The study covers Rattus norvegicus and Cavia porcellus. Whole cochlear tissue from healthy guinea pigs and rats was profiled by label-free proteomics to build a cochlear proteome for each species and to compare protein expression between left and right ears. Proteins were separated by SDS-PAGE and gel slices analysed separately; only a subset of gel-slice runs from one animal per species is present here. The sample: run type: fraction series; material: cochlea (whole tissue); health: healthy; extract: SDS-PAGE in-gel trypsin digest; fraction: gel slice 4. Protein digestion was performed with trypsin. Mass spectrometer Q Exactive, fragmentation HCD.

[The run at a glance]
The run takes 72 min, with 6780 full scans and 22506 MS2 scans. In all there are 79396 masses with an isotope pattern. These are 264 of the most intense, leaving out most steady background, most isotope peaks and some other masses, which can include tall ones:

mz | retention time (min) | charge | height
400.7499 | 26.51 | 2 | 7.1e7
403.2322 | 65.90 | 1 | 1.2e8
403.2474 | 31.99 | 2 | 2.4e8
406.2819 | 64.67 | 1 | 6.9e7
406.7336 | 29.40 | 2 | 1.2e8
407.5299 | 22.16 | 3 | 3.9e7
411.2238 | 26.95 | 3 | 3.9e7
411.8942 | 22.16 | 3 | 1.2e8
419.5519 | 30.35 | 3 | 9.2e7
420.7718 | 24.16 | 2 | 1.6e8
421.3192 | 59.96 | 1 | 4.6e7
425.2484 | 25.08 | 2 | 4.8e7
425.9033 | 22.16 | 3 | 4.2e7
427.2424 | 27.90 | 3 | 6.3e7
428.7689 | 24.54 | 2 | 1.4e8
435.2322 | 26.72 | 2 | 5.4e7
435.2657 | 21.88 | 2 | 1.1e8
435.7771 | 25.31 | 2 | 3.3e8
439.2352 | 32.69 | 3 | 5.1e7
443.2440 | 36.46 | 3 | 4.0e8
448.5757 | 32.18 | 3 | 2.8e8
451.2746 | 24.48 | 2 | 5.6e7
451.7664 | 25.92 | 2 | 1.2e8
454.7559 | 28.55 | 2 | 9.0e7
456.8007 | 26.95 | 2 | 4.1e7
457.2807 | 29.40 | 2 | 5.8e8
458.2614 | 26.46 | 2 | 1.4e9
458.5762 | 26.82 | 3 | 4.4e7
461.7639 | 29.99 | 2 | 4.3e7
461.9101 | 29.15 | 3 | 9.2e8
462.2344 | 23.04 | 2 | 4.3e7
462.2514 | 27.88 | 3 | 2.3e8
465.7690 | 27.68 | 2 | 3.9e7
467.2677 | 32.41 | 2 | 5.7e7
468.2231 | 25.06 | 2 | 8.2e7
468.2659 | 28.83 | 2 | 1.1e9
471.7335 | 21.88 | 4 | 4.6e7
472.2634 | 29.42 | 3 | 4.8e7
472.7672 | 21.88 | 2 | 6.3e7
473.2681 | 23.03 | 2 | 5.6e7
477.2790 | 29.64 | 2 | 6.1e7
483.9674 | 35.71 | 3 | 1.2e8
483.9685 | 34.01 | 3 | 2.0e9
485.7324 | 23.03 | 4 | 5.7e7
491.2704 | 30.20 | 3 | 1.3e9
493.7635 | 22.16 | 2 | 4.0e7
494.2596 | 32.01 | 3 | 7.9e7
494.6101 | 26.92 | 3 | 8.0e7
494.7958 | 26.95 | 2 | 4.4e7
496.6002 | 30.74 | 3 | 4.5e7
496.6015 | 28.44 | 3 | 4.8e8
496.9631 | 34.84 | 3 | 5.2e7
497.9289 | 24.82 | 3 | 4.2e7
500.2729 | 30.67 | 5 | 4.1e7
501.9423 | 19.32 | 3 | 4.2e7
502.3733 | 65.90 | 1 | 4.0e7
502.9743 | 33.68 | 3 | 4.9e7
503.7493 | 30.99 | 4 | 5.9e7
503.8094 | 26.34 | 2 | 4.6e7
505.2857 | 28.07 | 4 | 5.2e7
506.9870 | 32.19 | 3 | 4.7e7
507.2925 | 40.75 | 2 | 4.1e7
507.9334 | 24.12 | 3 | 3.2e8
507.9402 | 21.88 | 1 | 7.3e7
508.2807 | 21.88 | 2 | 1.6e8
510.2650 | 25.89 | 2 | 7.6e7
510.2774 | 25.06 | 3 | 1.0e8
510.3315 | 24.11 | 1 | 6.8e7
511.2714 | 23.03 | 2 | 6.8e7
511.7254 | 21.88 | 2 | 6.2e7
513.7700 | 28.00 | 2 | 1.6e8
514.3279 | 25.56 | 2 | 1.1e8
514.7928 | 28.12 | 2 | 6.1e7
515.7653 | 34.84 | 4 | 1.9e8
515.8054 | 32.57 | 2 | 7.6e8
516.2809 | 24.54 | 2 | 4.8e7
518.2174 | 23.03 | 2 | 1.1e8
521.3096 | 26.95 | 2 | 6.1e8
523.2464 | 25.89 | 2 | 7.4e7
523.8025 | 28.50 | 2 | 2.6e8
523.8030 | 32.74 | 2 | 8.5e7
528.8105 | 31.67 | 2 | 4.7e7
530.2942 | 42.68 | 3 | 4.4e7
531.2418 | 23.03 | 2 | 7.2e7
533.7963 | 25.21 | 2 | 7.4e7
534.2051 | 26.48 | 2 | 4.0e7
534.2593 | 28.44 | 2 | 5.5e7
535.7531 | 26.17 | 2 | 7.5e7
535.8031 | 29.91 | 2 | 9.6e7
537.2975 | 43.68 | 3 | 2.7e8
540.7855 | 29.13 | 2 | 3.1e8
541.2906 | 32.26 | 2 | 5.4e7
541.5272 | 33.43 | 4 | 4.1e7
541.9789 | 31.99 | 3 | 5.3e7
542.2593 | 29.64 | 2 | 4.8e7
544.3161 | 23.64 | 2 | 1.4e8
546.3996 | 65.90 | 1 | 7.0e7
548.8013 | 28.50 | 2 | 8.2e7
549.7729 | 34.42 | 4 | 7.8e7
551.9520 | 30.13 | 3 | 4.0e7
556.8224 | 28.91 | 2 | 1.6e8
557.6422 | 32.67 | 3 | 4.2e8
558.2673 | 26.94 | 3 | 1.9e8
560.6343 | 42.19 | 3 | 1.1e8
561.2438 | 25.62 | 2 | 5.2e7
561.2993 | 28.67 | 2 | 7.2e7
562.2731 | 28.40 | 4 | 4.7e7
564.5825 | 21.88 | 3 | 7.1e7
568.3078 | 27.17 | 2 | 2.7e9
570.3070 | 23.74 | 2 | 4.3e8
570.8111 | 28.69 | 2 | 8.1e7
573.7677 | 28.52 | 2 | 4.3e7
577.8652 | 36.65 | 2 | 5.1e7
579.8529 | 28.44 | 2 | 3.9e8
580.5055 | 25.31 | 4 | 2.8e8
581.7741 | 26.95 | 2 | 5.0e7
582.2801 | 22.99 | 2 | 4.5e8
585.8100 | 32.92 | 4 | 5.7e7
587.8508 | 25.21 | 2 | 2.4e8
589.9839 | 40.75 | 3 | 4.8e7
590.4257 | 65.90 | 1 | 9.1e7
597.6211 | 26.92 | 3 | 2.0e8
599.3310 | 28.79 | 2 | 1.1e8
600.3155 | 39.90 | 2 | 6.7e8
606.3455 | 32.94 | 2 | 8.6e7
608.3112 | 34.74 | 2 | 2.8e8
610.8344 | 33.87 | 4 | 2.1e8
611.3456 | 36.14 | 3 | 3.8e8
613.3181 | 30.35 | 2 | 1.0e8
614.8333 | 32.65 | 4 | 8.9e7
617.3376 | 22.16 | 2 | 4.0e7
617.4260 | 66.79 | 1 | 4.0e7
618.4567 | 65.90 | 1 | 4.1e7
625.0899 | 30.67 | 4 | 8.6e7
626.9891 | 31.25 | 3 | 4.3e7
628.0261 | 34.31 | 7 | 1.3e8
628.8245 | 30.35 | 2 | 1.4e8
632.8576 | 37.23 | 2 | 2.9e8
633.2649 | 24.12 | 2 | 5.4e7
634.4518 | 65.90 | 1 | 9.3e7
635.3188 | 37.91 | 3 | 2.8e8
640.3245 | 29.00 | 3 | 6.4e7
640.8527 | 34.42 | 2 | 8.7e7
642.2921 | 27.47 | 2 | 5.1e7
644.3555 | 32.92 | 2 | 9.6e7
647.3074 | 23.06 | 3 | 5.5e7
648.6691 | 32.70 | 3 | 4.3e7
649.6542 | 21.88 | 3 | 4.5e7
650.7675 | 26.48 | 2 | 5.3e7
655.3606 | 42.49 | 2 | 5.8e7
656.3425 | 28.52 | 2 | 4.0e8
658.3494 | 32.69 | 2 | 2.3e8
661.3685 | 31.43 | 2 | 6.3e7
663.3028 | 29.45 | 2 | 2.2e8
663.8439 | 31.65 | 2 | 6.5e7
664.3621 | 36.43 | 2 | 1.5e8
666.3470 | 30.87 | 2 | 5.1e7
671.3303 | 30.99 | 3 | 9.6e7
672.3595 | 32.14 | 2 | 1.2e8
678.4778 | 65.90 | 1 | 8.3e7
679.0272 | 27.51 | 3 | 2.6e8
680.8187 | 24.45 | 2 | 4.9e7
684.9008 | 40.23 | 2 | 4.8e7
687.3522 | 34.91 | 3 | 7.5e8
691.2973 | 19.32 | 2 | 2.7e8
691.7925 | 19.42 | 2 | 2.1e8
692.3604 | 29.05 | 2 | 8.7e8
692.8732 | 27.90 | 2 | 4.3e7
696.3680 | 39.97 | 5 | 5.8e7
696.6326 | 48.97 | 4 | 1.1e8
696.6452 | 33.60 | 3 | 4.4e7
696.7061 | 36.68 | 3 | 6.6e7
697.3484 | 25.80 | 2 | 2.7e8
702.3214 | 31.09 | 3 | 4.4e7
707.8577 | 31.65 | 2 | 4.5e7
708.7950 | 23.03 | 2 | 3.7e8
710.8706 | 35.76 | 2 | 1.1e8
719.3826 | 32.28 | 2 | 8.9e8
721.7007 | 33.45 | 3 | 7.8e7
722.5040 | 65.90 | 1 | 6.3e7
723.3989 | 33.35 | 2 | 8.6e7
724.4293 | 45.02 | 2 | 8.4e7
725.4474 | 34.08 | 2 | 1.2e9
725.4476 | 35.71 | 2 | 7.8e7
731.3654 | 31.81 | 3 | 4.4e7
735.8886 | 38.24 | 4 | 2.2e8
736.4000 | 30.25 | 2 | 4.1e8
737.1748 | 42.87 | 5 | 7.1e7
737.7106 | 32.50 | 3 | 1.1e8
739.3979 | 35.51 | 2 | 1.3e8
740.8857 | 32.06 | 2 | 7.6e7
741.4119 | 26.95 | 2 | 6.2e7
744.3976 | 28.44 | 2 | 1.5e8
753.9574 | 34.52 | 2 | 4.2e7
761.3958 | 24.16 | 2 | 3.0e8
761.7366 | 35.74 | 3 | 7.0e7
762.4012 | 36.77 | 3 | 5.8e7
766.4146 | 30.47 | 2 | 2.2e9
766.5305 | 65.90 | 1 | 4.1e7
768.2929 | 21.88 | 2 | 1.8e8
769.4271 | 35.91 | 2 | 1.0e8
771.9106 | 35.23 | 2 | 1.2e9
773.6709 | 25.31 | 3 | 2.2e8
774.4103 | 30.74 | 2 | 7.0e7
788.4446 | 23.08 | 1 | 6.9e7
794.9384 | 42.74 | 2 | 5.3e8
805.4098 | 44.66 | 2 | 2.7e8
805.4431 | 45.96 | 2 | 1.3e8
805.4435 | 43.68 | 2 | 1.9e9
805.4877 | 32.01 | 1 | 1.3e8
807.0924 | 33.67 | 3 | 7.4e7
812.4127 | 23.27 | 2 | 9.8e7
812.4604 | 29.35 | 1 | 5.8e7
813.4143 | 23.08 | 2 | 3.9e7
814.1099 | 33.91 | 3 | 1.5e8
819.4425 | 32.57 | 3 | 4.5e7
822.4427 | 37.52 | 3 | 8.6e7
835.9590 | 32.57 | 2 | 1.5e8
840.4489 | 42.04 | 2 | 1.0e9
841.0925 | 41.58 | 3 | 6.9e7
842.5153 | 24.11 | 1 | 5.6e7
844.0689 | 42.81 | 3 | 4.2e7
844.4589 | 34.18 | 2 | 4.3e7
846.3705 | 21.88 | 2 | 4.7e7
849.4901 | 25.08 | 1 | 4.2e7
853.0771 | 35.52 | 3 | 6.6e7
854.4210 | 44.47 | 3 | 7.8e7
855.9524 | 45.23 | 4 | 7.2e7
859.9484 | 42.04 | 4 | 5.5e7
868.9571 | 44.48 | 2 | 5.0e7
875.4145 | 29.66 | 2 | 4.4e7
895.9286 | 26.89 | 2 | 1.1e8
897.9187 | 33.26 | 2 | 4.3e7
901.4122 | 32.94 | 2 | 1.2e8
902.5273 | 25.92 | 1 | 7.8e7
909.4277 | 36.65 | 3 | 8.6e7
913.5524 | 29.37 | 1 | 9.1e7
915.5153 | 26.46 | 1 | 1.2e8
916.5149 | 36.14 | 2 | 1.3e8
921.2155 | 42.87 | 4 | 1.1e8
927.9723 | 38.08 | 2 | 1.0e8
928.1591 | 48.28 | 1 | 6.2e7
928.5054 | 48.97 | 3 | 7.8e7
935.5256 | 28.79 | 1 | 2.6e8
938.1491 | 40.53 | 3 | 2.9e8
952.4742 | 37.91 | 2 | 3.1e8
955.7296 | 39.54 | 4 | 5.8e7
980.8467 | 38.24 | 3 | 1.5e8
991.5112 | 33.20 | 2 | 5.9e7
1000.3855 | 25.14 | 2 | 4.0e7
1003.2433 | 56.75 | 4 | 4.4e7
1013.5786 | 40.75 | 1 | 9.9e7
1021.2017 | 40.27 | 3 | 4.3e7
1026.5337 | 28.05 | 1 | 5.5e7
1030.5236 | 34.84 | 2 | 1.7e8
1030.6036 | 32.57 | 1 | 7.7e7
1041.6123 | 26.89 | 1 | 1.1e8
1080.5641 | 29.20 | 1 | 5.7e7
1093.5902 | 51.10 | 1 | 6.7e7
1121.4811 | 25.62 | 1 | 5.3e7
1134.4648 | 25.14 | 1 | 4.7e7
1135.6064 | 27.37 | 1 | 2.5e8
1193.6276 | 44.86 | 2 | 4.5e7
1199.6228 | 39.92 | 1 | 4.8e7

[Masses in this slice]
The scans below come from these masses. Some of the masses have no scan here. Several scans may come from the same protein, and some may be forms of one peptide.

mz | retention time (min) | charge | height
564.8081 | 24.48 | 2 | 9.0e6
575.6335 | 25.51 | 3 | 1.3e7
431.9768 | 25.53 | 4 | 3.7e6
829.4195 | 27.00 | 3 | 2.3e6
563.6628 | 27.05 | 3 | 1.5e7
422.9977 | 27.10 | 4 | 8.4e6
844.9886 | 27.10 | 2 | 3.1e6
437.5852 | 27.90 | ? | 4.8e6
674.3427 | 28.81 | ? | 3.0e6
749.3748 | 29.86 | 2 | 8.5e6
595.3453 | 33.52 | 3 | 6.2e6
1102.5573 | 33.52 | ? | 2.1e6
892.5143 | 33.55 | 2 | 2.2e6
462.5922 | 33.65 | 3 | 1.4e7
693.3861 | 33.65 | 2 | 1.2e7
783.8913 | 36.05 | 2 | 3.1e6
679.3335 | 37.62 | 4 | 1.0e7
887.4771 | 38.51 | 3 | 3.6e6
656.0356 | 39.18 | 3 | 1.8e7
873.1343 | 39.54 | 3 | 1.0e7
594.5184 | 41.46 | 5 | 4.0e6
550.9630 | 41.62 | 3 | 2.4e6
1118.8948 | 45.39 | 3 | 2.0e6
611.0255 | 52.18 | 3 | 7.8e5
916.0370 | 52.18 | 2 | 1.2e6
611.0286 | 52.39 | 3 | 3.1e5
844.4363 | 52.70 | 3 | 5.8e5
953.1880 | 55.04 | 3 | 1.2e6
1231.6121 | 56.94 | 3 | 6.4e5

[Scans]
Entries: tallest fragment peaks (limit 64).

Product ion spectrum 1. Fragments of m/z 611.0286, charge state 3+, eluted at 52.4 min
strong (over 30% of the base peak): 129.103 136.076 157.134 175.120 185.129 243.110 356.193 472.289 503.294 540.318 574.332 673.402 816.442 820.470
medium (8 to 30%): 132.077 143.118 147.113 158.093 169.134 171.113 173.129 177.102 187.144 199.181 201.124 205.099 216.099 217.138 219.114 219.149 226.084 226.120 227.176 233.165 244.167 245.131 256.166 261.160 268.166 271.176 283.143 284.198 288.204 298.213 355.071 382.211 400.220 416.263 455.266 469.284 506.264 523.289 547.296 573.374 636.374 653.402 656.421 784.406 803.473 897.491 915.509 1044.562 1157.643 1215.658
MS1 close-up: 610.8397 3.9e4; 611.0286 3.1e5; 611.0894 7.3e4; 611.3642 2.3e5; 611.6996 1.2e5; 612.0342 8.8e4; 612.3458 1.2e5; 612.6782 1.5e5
Labelled peaks: y1 = 175.120, y2 = 288.204, y3 = 416.263, y4 = 503.294, y5 = 574.332, y6 = 673.402, y7 = 820.470, b2 = 243.110, b3 = 356.193, b4 = 469.284, b5 = 540.318, b6 = 653.402, y1-NH3 = 158.093, y2-NH3 = 271.176, b2-NH3 = 226.084, b5-NH3 = 523.289, b6-NH3 = 636.374, AIA internal = 256.166, LLA internal = 298.213, ASQL internal = 400.220
Match: NQLLAIASSLFVASQLR (90%)

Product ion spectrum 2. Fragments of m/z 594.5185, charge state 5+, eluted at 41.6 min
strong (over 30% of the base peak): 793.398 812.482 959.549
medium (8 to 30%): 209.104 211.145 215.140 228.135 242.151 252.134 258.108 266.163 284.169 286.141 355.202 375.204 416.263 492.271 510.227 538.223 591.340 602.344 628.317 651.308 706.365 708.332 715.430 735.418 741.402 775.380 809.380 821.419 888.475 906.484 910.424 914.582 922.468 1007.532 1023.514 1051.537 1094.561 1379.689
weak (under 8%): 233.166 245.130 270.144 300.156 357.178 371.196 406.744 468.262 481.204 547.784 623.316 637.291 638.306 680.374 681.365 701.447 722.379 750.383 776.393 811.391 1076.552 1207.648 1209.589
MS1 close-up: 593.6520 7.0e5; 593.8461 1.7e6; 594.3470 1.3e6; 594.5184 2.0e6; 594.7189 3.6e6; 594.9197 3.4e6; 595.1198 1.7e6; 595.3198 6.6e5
Labelled peaks: y2 = 284.169, y4 = 492.271, y5 = 591.340, y6 = 706.365, y7 = 793.398, y8 = 906.484, y9 = 1007.532, y10 = 1094.561, y10++ = 547.784, y11 = 1207.648, b3 = 286.141, b4 = 357.178, b14 = 1379.689, y2-H2O = 266.163, y7-H2O = 775.380, y8-H2O = 888.475, y10-H2O = 1076.552, y13-H2O++ = 681.365, PTA-H2O internal = 252.134, ADA internal = 258.108, PTA internal = 270.144, DAL internal = 300.156, ADAL internal = 371.196, HLDD internal = 481.204
Match: VADALTTAVGHLDDLPTALSTLSDVHAHK (90%)
Probably co-isolated: NIFPIWALGR, charge 2, m/z 593.85; its peaks: b2 = 228.135, b3 = 375.204, y4 = 416.263, y5 = 602.344, y6 = 715.430, y7 = 812.482, y8 = 959.549

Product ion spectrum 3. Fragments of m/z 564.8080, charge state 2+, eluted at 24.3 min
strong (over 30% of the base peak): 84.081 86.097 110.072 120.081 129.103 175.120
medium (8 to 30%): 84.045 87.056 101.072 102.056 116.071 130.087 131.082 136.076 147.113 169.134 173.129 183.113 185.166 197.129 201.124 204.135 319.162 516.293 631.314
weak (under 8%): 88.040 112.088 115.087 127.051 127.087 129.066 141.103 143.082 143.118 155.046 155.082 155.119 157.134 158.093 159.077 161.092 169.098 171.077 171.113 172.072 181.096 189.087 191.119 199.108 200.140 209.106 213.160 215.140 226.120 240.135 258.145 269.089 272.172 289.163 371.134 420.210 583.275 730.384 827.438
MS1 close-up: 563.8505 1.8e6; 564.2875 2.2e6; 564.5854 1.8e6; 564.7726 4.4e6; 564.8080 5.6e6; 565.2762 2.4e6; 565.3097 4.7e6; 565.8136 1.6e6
Labelled peaks: y1 = 175.120, y2 = 289.163, y4 = 516.293, y5 = 631.314, y6 = 730.384, y7 = 827.438, b2 = 201.124, y1-NH3 = 158.093, b2-H2O = 183.113, a2 = 173.129, imm(L/I) = 86.097, imm(N) = 87.056, imm(D) = 88.040, imm(R-NH3) = 112.088
Match: ISTPVDINNR (99%)

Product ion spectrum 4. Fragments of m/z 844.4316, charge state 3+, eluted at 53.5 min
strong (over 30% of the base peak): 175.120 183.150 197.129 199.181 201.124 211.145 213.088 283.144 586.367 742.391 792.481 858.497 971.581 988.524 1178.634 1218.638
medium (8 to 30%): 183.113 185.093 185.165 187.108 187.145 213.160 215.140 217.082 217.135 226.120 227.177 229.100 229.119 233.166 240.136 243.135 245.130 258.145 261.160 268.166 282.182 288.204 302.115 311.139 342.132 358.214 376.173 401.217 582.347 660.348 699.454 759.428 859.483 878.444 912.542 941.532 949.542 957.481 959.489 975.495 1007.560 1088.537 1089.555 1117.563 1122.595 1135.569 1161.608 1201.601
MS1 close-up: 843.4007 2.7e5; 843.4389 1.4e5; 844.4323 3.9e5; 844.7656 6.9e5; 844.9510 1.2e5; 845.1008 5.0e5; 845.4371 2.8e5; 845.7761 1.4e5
Labelled peaks: y1 = 175.120, y2 = 288.204, y4 = 582.347, y6 = 792.481, y8 = 1007.560, y10 = 1178.634, b2 = 311.139, y10-NH3 = 1161.608, a2 = 283.144, PIF internal = 358.214
Match: FYTEEGIWDLVGNNTPIFFIR (90%)

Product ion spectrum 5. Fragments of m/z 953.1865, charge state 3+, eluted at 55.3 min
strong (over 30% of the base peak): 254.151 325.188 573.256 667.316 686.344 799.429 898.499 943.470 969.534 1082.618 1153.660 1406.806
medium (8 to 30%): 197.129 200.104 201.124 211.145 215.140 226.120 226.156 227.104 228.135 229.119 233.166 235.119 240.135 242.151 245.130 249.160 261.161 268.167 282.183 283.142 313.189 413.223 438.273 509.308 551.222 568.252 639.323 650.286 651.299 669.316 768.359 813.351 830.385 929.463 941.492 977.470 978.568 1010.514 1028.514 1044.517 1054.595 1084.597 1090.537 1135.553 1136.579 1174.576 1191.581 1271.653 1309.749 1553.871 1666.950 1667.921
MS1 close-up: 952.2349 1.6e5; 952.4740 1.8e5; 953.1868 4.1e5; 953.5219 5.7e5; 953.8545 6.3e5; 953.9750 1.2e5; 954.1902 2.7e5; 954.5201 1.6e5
Labelled peaks: y3 = 413.223, y4 = 573.256, y5 = 686.344, y6 = 799.429, y7 = 898.499, y8 = 969.534, y9 = 1082.618, y10 = 1153.660, y12 = 1309.749, y13 = 1406.806, y14 = 1553.871, y15 = 1666.950, b2 = 261.161, b9 = 929.463, b10 = 1028.514, b11 = 1191.581, y5-NH3 = 669.316, b10-H2O = 1010.514, a2 = 233.166, GVA internal = 228.135, FP internal = 245.130, PGV internal = 254.151, PGQ internal = 283.142, PGVA internal = 325.188, PGVAL internal = 438.273, PGVALA internal = 509.308, PGQGNN internal = 568.252
Match: IFTPGQGNNVYIFPGVALAVILC(+57.02)HTR (99%)

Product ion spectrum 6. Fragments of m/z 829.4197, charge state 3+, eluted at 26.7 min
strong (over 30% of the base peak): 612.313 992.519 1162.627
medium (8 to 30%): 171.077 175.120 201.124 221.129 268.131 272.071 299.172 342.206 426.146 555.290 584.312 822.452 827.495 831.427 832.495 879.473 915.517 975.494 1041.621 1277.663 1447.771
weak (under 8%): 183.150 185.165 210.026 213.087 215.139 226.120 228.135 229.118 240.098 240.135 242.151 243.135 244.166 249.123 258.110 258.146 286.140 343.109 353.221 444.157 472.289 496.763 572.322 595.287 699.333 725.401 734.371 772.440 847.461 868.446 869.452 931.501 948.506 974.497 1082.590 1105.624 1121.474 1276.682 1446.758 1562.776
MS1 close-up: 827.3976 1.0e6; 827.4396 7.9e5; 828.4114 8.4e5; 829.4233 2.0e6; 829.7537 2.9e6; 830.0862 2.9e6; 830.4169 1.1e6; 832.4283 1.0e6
Labelled peaks: no ion series assigned
Match: unknown

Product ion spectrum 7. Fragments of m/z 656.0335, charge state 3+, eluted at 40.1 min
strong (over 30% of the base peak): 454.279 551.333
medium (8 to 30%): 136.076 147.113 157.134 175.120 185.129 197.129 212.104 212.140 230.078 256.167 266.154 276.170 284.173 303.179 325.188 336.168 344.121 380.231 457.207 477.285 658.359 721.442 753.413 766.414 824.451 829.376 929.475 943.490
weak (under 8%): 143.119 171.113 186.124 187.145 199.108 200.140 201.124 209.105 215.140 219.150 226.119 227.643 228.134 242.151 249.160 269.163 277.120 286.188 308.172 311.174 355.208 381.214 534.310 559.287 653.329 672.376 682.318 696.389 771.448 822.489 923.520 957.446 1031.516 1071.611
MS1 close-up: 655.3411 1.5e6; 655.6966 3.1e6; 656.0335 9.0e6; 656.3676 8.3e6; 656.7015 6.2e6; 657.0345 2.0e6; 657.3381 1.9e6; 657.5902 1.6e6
Labelled peaks: y1 = 147.113, y2 = 284.173, y3 = 355.208, y6 = 696.389, y7 = 753.413, y8 = 824.451, y9 = 923.520, b2 = 197.129, b3 = 311.174, b6 = 658.359, b7 = 771.448, b9 = 943.490, imm(Y) = 136.076
Match: VPNIYAIGDVVAGPMLAHK isolated at M+1 (99%)

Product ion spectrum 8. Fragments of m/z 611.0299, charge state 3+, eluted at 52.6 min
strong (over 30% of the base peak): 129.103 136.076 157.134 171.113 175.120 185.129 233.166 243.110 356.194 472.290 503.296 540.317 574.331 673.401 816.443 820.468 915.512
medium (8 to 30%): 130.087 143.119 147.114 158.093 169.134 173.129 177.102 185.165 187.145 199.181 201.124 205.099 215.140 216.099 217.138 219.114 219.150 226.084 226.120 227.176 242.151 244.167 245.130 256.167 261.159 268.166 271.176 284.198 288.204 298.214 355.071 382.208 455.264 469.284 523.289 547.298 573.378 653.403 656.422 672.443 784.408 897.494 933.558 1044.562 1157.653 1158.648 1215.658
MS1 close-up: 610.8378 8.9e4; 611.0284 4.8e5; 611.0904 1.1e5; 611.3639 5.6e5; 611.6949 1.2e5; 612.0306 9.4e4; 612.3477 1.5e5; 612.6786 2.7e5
Same precursor as scan 1 and at about the same time. Recurring here: scan 1's b5, b6, y1, y2, y4, y5, y6 and y7.
Labelled peaks: y1 = 175.120, y2 = 288.204, y4 = 503.296, y5 = 574.331, y6 = 673.401, y7 = 820.468, y8 = 933.558, b2 = 243.110, b3 = 356.194, b4 = 469.284, b5 = 540.317, b6 = 653.403, b11 = 1158.648, y1-NH3 = 158.093, y2-NH3 = 271.176, b2-NH3 = 226.084, b5-NH3 = 523.289, AIA internal = 256.167, LLA internal = 298.214
Match: NQLLAIASSLFVASQLR (90%)

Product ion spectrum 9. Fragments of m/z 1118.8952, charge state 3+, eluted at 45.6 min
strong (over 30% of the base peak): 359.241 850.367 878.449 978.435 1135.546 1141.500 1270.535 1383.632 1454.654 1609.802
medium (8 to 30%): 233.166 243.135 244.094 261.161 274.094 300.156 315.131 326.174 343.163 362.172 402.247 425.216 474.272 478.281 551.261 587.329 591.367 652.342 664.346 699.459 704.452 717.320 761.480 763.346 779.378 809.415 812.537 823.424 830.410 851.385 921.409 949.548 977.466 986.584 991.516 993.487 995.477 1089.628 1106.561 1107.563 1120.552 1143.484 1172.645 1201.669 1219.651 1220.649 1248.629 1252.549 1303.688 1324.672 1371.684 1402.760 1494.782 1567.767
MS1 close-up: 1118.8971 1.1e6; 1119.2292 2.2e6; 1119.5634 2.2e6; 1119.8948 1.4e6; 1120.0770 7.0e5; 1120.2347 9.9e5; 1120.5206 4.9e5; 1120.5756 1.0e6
Labelled peaks: y3 = 359.241, y4 = 474.272, y6 = 763.346, y7 = 850.367, y8 = 921.409, y9 = 978.435, y10 = 1141.500, y11 = 1270.535, y12 = 1383.632, y13 = 1454.654, y14 = 1567.767, b5 = 478.281, b6 = 591.367, b7 = 704.452, b8 = 761.480, b11 = 986.584, b13 = 1172.645, b14 = 1303.688, b14++ = 652.342, b15 = 1402.760, b17++ = 823.424, b23++ = 1107.563, y11-H2O = 1252.549, LE internal = 243.135, NE internal = 244.094, DIA internal = 300.156, NEA internal = 315.131, VNE internal = 343.163
Match: VLGAHILGPGAGEMVNEAALALEYGASC(+57.02)EDIAR (99%)

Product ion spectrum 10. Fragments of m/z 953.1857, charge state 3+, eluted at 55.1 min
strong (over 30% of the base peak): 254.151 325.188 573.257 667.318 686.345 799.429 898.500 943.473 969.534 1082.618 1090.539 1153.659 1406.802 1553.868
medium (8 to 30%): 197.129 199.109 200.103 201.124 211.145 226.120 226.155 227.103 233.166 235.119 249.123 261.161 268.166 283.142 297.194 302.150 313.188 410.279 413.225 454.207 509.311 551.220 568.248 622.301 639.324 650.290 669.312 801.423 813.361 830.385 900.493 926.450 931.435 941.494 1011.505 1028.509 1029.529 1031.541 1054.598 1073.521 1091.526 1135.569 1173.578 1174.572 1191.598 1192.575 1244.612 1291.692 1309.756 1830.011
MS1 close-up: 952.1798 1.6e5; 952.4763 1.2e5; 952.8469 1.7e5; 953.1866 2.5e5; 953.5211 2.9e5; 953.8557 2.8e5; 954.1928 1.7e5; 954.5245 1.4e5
Same precursor as scan 5 and at about the same time. The peaks in common include scan 5's y6, y7, y8, y9, y10, y12, y13 and y14.
Labelled peaks: y3 = 413.225, y4 = 573.257, y5 = 686.345, y6 = 799.429, y7 = 898.500, y8 = 969.534, y9 = 1082.618, y10 = 1153.659, y12 = 1309.756, y13 = 1406.802, y14 = 1553.868, y16 = 1830.011, b2 = 261.161, b10 = 1028.509, b11 = 1191.598, b24++ = 1291.692, y5-NH3 = 669.312, b10-NH3 = 1011.505, b11-H2O = 1173.578, b11-NH3 = 1174.572, a2 = 233.166, TP internal = 199.109, FT internal = 249.123, PGV internal = 254.151, PGQ internal = 283.142, FPG internal = 302.150, PGVA internal = 325.188, PGQGN internal = 454.207, PGVALA internal = 509.311, PGQGNN internal = 568.248
Match: IFTPGQGNNVYIFPGVALAVILC(+57.02)HTR (99%)

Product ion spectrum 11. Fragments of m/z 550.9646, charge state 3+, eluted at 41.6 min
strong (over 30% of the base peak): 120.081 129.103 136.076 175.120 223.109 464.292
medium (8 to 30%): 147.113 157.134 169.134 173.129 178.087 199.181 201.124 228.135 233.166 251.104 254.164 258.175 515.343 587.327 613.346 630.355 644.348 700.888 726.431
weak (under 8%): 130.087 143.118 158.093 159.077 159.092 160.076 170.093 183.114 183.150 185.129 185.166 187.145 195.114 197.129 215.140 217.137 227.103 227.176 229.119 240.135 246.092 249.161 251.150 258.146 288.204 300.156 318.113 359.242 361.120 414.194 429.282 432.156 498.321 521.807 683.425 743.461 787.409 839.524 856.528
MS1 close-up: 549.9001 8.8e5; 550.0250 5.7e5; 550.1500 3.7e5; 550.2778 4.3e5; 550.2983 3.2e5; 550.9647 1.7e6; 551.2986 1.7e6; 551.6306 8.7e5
Labelled peaks: y1 = 175.120, y4 = 515.343, y4++ = 258.175, y6 = 743.461, y8++ = 464.292, y9++ = 521.807, y10++ = 587.327, y11++ = 644.348, y12++ = 700.888, b2 = 251.104, y1-NH3 = 158.093, y4-NH3 = 498.321, y5-NH3 = 613.346, y6-NH3 = 726.431, a2 = 223.109, AI-CO internal = 157.134, AI internal = 185.129, II-CO internal = 199.181, ID-CO internal = 201.124, II internal = 227.176, LN internal = 228.135, ID internal = 229.119, NM internal = 246.092, DAI internal = 300.156, MDA internal = 318.113, NMD internal = 361.120, NMDA internal = 432.156, imm(Y) = 136.076
Match: SYLNMDAIIDAIRR (99%)

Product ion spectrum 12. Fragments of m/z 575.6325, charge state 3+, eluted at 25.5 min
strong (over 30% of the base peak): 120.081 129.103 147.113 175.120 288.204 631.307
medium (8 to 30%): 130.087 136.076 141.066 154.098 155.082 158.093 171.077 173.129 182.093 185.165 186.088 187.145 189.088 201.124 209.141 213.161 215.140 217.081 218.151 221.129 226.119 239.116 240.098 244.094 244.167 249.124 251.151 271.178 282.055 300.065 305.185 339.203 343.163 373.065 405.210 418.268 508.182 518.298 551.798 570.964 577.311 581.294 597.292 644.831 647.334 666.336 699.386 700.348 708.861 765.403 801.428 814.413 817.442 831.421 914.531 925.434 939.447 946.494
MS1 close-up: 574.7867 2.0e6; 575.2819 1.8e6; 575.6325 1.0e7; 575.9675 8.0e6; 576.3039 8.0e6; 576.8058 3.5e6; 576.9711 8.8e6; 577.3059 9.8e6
Labelled peaks: y1 = 147.113, y2 = 218.151, y3 = 305.185, y4 = 418.268, y7 = 699.386, y8 = 814.413, b2 = 186.088, y1-H2O = 129.103, y1-NH3 = 130.087, y2-NH3 = 201.124, y9-NH3 = 925.434, b6-H2O = 666.336, b7-H2O = 765.403, a2 = 158.093, a3 = 271.178, VQD internal = 343.163, imm(F) = 120.081
Match: NAIHTFVQDGSHLSAK (90%)

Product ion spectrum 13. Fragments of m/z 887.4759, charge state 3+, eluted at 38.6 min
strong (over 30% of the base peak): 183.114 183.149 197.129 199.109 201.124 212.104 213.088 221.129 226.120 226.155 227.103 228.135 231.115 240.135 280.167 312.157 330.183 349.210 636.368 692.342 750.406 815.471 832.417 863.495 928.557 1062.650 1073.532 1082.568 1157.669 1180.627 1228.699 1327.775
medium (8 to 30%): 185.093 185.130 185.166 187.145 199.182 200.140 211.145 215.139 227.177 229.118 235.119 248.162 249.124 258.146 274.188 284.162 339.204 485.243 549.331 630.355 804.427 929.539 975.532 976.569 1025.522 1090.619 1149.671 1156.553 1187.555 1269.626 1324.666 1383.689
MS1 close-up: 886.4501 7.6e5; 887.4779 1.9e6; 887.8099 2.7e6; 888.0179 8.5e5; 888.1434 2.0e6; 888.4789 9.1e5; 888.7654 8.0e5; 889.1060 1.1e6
Labelled peaks: y2 = 248.162, y3 = 349.210, y5 = 549.331, y6 = 636.368, y7 = 750.406, y8 = 863.495, y9 = 976.569, y10 = 1090.619, b2 = 201.124, y19-NH3++ = 1073.532, b2-H2O = 183.114, b3-H2O = 284.162, PVD internal = 312.157
Match: ISTPVDINNRDTMLNIINSSITTK (90%)

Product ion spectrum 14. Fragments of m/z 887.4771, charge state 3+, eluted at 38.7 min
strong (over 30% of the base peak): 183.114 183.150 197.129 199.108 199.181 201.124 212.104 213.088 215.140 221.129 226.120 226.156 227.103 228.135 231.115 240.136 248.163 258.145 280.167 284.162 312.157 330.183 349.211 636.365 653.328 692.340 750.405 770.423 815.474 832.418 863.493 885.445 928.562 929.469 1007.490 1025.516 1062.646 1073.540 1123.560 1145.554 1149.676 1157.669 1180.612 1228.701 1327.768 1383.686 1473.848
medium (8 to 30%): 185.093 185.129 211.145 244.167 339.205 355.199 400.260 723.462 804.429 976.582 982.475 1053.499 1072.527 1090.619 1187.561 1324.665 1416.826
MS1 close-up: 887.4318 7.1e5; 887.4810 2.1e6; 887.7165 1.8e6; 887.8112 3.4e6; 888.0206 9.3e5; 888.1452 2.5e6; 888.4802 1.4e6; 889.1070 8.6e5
The same precursor as scan 13 and at about the same time. Shared peaks include scan 13's b2, y2, y3, y6, y7, y8, y9 and y10.
Labelled peaks: y2 = 248.163, y3 = 349.211, y6 = 636.365, y7 = 750.405, y8 = 863.493, y9 = 976.582, y10 = 1090.619, b2 = 201.124, b2-H2O = 183.114, b3-H2O = 284.162
Match: ISTPVDINNRDTMLNIINSSITTK (90%)

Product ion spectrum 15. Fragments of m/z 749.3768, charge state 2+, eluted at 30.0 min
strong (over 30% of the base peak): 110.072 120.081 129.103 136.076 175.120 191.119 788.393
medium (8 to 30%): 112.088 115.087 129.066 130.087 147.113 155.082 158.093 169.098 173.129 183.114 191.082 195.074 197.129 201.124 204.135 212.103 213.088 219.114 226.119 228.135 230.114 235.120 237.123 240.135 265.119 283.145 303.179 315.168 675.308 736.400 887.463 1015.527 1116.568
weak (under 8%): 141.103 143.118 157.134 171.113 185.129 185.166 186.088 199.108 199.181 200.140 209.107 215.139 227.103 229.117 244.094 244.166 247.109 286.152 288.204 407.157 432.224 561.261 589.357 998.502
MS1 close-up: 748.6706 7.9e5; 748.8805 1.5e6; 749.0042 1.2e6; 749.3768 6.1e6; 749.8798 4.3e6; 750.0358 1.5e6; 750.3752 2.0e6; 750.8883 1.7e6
Labelled peaks: y1 = 175.120, y2 = 303.179, y3 = 432.224, y4 = 561.261, y5 = 675.308, y6 = 788.393, y7 = 887.463, y8 = 1015.527, y9 = 1116.568, b2 = 219.114, y1-NH3 = 158.093, y2-NH3 = 286.152, y8-NH3 = 998.502, a2 = 191.119, QV-CO internal = 200.140, TQ-H2O internal = 212.103, QV internal = 228.135, TQ internal = 230.114, YT-CO internal = 237.123, NE internal = 244.094, YT-H2O internal = 247.109, YT internal = 265.119, imm(R-NH3) = 112.088, imm(F) = 120.081, imm(Y) = 136.076
Match: AFYTQVLNEEQR (99%)

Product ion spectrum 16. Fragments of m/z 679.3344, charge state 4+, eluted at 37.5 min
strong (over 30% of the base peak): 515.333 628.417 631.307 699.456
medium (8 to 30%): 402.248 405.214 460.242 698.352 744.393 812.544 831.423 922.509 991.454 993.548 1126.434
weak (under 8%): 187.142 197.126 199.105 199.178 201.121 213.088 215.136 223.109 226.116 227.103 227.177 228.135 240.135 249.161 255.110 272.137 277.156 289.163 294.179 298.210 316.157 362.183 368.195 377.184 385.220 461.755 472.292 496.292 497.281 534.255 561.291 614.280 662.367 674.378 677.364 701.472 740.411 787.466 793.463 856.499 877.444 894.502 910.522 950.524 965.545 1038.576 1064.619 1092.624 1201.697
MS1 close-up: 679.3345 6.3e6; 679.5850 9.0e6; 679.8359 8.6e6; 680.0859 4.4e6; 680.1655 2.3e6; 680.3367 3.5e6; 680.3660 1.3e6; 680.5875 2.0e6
Labelled peaks: no ion series assigned
Match: no confident match

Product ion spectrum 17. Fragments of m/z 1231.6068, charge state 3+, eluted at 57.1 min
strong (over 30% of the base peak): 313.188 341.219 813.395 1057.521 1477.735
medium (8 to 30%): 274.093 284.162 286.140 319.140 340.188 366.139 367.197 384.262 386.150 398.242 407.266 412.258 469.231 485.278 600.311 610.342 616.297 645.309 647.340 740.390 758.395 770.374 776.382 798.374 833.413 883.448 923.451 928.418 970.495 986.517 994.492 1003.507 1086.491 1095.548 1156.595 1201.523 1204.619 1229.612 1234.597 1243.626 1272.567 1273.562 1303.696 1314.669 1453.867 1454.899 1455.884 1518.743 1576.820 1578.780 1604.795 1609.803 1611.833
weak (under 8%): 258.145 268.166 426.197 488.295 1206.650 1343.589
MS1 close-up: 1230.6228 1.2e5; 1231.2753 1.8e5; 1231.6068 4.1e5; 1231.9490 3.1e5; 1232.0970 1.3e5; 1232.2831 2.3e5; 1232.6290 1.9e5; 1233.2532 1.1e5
Labelled peaks: no ion series assigned
Match: no confident match

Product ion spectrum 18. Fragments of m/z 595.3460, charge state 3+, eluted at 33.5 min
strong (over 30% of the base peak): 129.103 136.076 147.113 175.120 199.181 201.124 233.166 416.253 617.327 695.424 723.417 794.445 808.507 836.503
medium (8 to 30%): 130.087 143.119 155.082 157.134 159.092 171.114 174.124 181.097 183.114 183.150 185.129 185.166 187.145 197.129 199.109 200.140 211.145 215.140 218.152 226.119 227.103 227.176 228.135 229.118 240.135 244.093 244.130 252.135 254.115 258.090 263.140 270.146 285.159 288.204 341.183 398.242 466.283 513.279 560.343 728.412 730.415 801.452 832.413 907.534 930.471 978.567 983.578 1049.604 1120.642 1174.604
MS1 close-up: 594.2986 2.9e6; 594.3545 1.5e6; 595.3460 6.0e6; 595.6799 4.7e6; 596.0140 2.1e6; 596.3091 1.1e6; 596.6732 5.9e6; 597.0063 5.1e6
Labelled peaks: y1 = 147.113, y2 = 218.152, y4 = 416.253, y6 = 617.327, y7 = 730.415, y8 = 801.452, b2 = 228.135, b4 = 513.279, b6 = 723.417, b7 = 836.503, b8 = 983.578, y1-H2O = 129.103, y1-NH3 = 130.087, y2-NH3 = 201.124, y4-H2O = 398.242, a2 = 200.140, a6 = 695.424, a7 = 808.507, PTA-H2O internal = 252.135, PTA internal = 270.146
Match: INERPIIFALSNPTAK (99%)

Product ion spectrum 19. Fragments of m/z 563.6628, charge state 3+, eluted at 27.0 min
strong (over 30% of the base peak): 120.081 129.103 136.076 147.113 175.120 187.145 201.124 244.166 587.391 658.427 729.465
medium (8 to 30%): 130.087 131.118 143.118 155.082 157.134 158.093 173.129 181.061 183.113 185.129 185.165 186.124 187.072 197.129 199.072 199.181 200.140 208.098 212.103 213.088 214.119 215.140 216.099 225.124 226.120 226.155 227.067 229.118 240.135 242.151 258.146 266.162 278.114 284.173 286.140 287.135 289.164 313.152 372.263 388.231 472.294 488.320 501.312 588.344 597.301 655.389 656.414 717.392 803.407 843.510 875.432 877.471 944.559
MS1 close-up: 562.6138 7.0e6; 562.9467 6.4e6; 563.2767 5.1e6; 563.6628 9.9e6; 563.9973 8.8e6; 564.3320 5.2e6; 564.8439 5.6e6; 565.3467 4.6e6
Labelled peaks: y1 = 147.113, y2 = 244.166, y3 = 372.263, b2 = 242.151, y1-H2O = 129.103, y1-NH3 = 130.087, y2-H2O = 226.155, b2-NH3 = 225.124, imm(Y) = 136.076
Match: IQTLLDKYNVEKPK (90%)

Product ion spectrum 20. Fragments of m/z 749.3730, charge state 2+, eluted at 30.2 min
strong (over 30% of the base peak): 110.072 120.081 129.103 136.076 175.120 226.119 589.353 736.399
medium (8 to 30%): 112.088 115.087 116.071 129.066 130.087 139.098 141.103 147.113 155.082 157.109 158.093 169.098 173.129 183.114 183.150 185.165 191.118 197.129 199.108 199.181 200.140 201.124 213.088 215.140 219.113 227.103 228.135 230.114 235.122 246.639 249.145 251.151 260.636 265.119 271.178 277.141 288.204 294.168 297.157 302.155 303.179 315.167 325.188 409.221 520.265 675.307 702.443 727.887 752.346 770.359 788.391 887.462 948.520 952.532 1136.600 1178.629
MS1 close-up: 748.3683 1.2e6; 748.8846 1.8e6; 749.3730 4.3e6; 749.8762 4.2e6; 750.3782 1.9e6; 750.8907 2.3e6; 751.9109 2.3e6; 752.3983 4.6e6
Same precursor as scan 15 and at about the same time. The peaks in common include that scan's b2, y1, y2, y5, y6 and y7.
Labelled peaks: y1 = 175.120, y2 = 303.179, y5 = 675.307, y6 = 788.391, y7 = 887.462, b2 = 219.113, y1-H2O = 157.109, y1-NH3 = 158.093, a2 = 191.118, imm(R-NH3) = 112.088, imm(F) = 120.081, imm(Y) = 136.076
Match: AFYTQVLNEEQR (99%)

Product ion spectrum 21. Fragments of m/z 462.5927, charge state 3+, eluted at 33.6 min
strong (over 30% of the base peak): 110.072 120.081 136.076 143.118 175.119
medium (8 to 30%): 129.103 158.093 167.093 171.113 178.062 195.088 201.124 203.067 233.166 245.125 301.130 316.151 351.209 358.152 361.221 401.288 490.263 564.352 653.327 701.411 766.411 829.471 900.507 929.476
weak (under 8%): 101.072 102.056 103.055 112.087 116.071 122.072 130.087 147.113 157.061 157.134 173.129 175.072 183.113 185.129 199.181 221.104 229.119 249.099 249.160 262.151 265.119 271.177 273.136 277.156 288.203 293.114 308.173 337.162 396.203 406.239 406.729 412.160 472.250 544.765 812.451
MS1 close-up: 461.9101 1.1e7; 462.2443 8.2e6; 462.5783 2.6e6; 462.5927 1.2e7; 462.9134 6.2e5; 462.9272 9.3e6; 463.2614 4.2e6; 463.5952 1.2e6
Labelled peaks: y1 = 175.119, y2 = 288.203, y3 = 401.288, y4 = 564.352, y5 = 701.411, y5++ = 351.209, y6 = 829.471, y7 = 900.507, b2 = 171.113, y1-NH3 = 158.093, y2-NH3 = 271.177, y6-NH3 = 812.451, y6-NH3++ = 406.729, a2 = 143.118, LA-CO internal = 157.134, IS-CO internal = 173.129, SD-CO internal = 175.072, IS-H2O internal = 183.113, LA internal = 185.129, IS internal = 201.124, SD internal = 203.067, DL internal = 229.119, YL-CO internal = 249.160, HY-CO internal = 273.136, YL internal = 277.156, HY internal = 301.130, ISD internal = 316.151, AQH internal = 337.162, imm(Q) = 101.072, imm(H) = 110.072, imm(R-NH3) = 112.087, imm(Y) = 136.076
Match: GISDLAQHYLLR (99%)
Probably co-isolated: FIGHYLYEVSR, charge 3, m/z 461.91; its peaks: y2 = 262.151, y3 = 361.221, y4 = 490.263, y5 = 653.327, y6 = 766.411, y7 = 929.476

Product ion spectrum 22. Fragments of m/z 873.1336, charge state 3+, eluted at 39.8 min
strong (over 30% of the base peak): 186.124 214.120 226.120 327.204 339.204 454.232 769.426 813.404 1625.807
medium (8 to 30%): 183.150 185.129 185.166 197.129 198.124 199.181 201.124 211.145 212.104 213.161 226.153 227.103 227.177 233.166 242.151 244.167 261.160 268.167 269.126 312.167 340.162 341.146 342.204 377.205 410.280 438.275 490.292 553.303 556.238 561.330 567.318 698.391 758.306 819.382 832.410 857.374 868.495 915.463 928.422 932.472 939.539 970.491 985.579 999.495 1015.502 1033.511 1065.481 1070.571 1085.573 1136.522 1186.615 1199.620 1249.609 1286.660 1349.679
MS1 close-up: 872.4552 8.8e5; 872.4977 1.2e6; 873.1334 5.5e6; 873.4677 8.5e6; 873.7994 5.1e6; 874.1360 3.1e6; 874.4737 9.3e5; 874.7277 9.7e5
Labelled peaks: y3 = 377.205, y4 = 490.292, y5 = 561.330, y6 = 698.391, y7 = 769.426, y8 = 868.495, y9 = 939.539, y10 = 1070.571, y11 = 1199.620, y12 = 1286.660, y17 = 1625.807, y17++ = 813.404, b2 = 214.120, b3 = 327.204, a2 = 186.124, PGG internal = 212.104, AVA internal = 242.151, PGGG internal = 269.126, PQL internal = 339.204, PGGGA internal = 340.162, DPQ internal = 341.146, LLD internal = 342.204, PQLV internal = 438.275, LDPQ internal = 454.232
Match: NVLLDPQLVPGGGASEMAVAHALTEK (99%)

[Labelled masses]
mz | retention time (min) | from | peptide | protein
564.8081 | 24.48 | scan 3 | ISTPVDINNR | CCT3
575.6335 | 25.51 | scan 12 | NAIHTFVQDGSHLSAK | CAT
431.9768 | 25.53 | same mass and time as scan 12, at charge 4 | NAIHTFVQDGSHLSAK | CAT
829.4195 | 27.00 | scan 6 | not assigned | -
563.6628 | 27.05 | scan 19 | IQTLLDKYNVEKPK | CAT
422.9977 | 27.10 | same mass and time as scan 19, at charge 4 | IQTLLDKYNVEKPK | CAT
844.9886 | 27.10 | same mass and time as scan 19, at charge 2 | IQTLLDKYNVEKPK | CAT
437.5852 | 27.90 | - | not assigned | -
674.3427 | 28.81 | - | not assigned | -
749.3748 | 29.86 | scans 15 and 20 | AFYTQVLNEEQR | CAT
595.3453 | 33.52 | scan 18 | INERPIIFALSNPTAK | ME2
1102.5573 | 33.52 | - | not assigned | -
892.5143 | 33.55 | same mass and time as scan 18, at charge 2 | INERPIIFALSNPTAK | ME2
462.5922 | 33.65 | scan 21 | GISDLAQHYLLR | CCT3
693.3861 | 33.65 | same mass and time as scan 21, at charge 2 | GISDLAQHYLLR | CCT3
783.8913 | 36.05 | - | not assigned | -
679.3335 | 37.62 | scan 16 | not assigned | -
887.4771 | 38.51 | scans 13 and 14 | ISTPVDINNRDTMLNIINSSITTK | CCT3
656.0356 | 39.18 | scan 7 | VPNIYAIGDVVAGPMLAHK isolated at M+1 | Dld
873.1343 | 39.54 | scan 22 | NVLLDPQLVPGGGASEMAVAHALTEK | CCT3
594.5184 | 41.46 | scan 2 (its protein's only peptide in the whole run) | VADALTTAVGHLDDLPTALSTLSDVHAHK | HBA (or a close relative) (rests on one peptide)
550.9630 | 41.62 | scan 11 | SYLNMDAIIDAIRR | PCCA
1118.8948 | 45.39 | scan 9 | VLGAHILGPGAGEMVNEAALALEYGASC(+57.02)EDIAR | Dld
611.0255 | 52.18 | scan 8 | NQLLAIASSLFVASQLR | PCCA
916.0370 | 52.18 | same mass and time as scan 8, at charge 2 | NQLLAIASSLFVASQLR | PCCA
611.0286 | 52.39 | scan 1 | NQLLAIASSLFVASQLR | PCCA
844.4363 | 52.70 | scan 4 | FYTEEGIWDLVGNNTPIFFIR | CAT
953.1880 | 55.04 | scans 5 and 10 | IFTPGQGNNVYIFPGVALAVILC(+57.02)HTR | ME2
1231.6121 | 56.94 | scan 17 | not assigned | -

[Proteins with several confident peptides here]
- Scans 1, 8 and 11: 2 peptides of Propionyl-CoA carboxylase alpha chain, mitochondrial (PCCA, H0VIT3). These scans cover residues 120-133 and 523-539 of its 728 residues.
- Scans 3, 13, 14, 21 and 22: 4 peptides of T-complex protein 1 subunit gamma (CCT3, A0A286XU15). These scans cover residues 140-163, 295-306 and 400-425 of its 545 residues.
- Scans 4, 12, 15, 19 and 20: 4 peptides of Catalase (CAT, Q64405). These scans cover residues 136-156, 445-456 and 493-522 of its 527 residues.
- Scans 5, 10 and 18: 2 peptides of Malic enzyme (ME2, A0A286XWT7). These scans cover residues 410-425 and 459-484 of its 584 residues.
- Scans 7 and 9: 2 peptides of Dihydrolipoyl dehydrogenase (Dld, H0V559). These scans cover residues 347-365 and 450-482 of its 509 residues.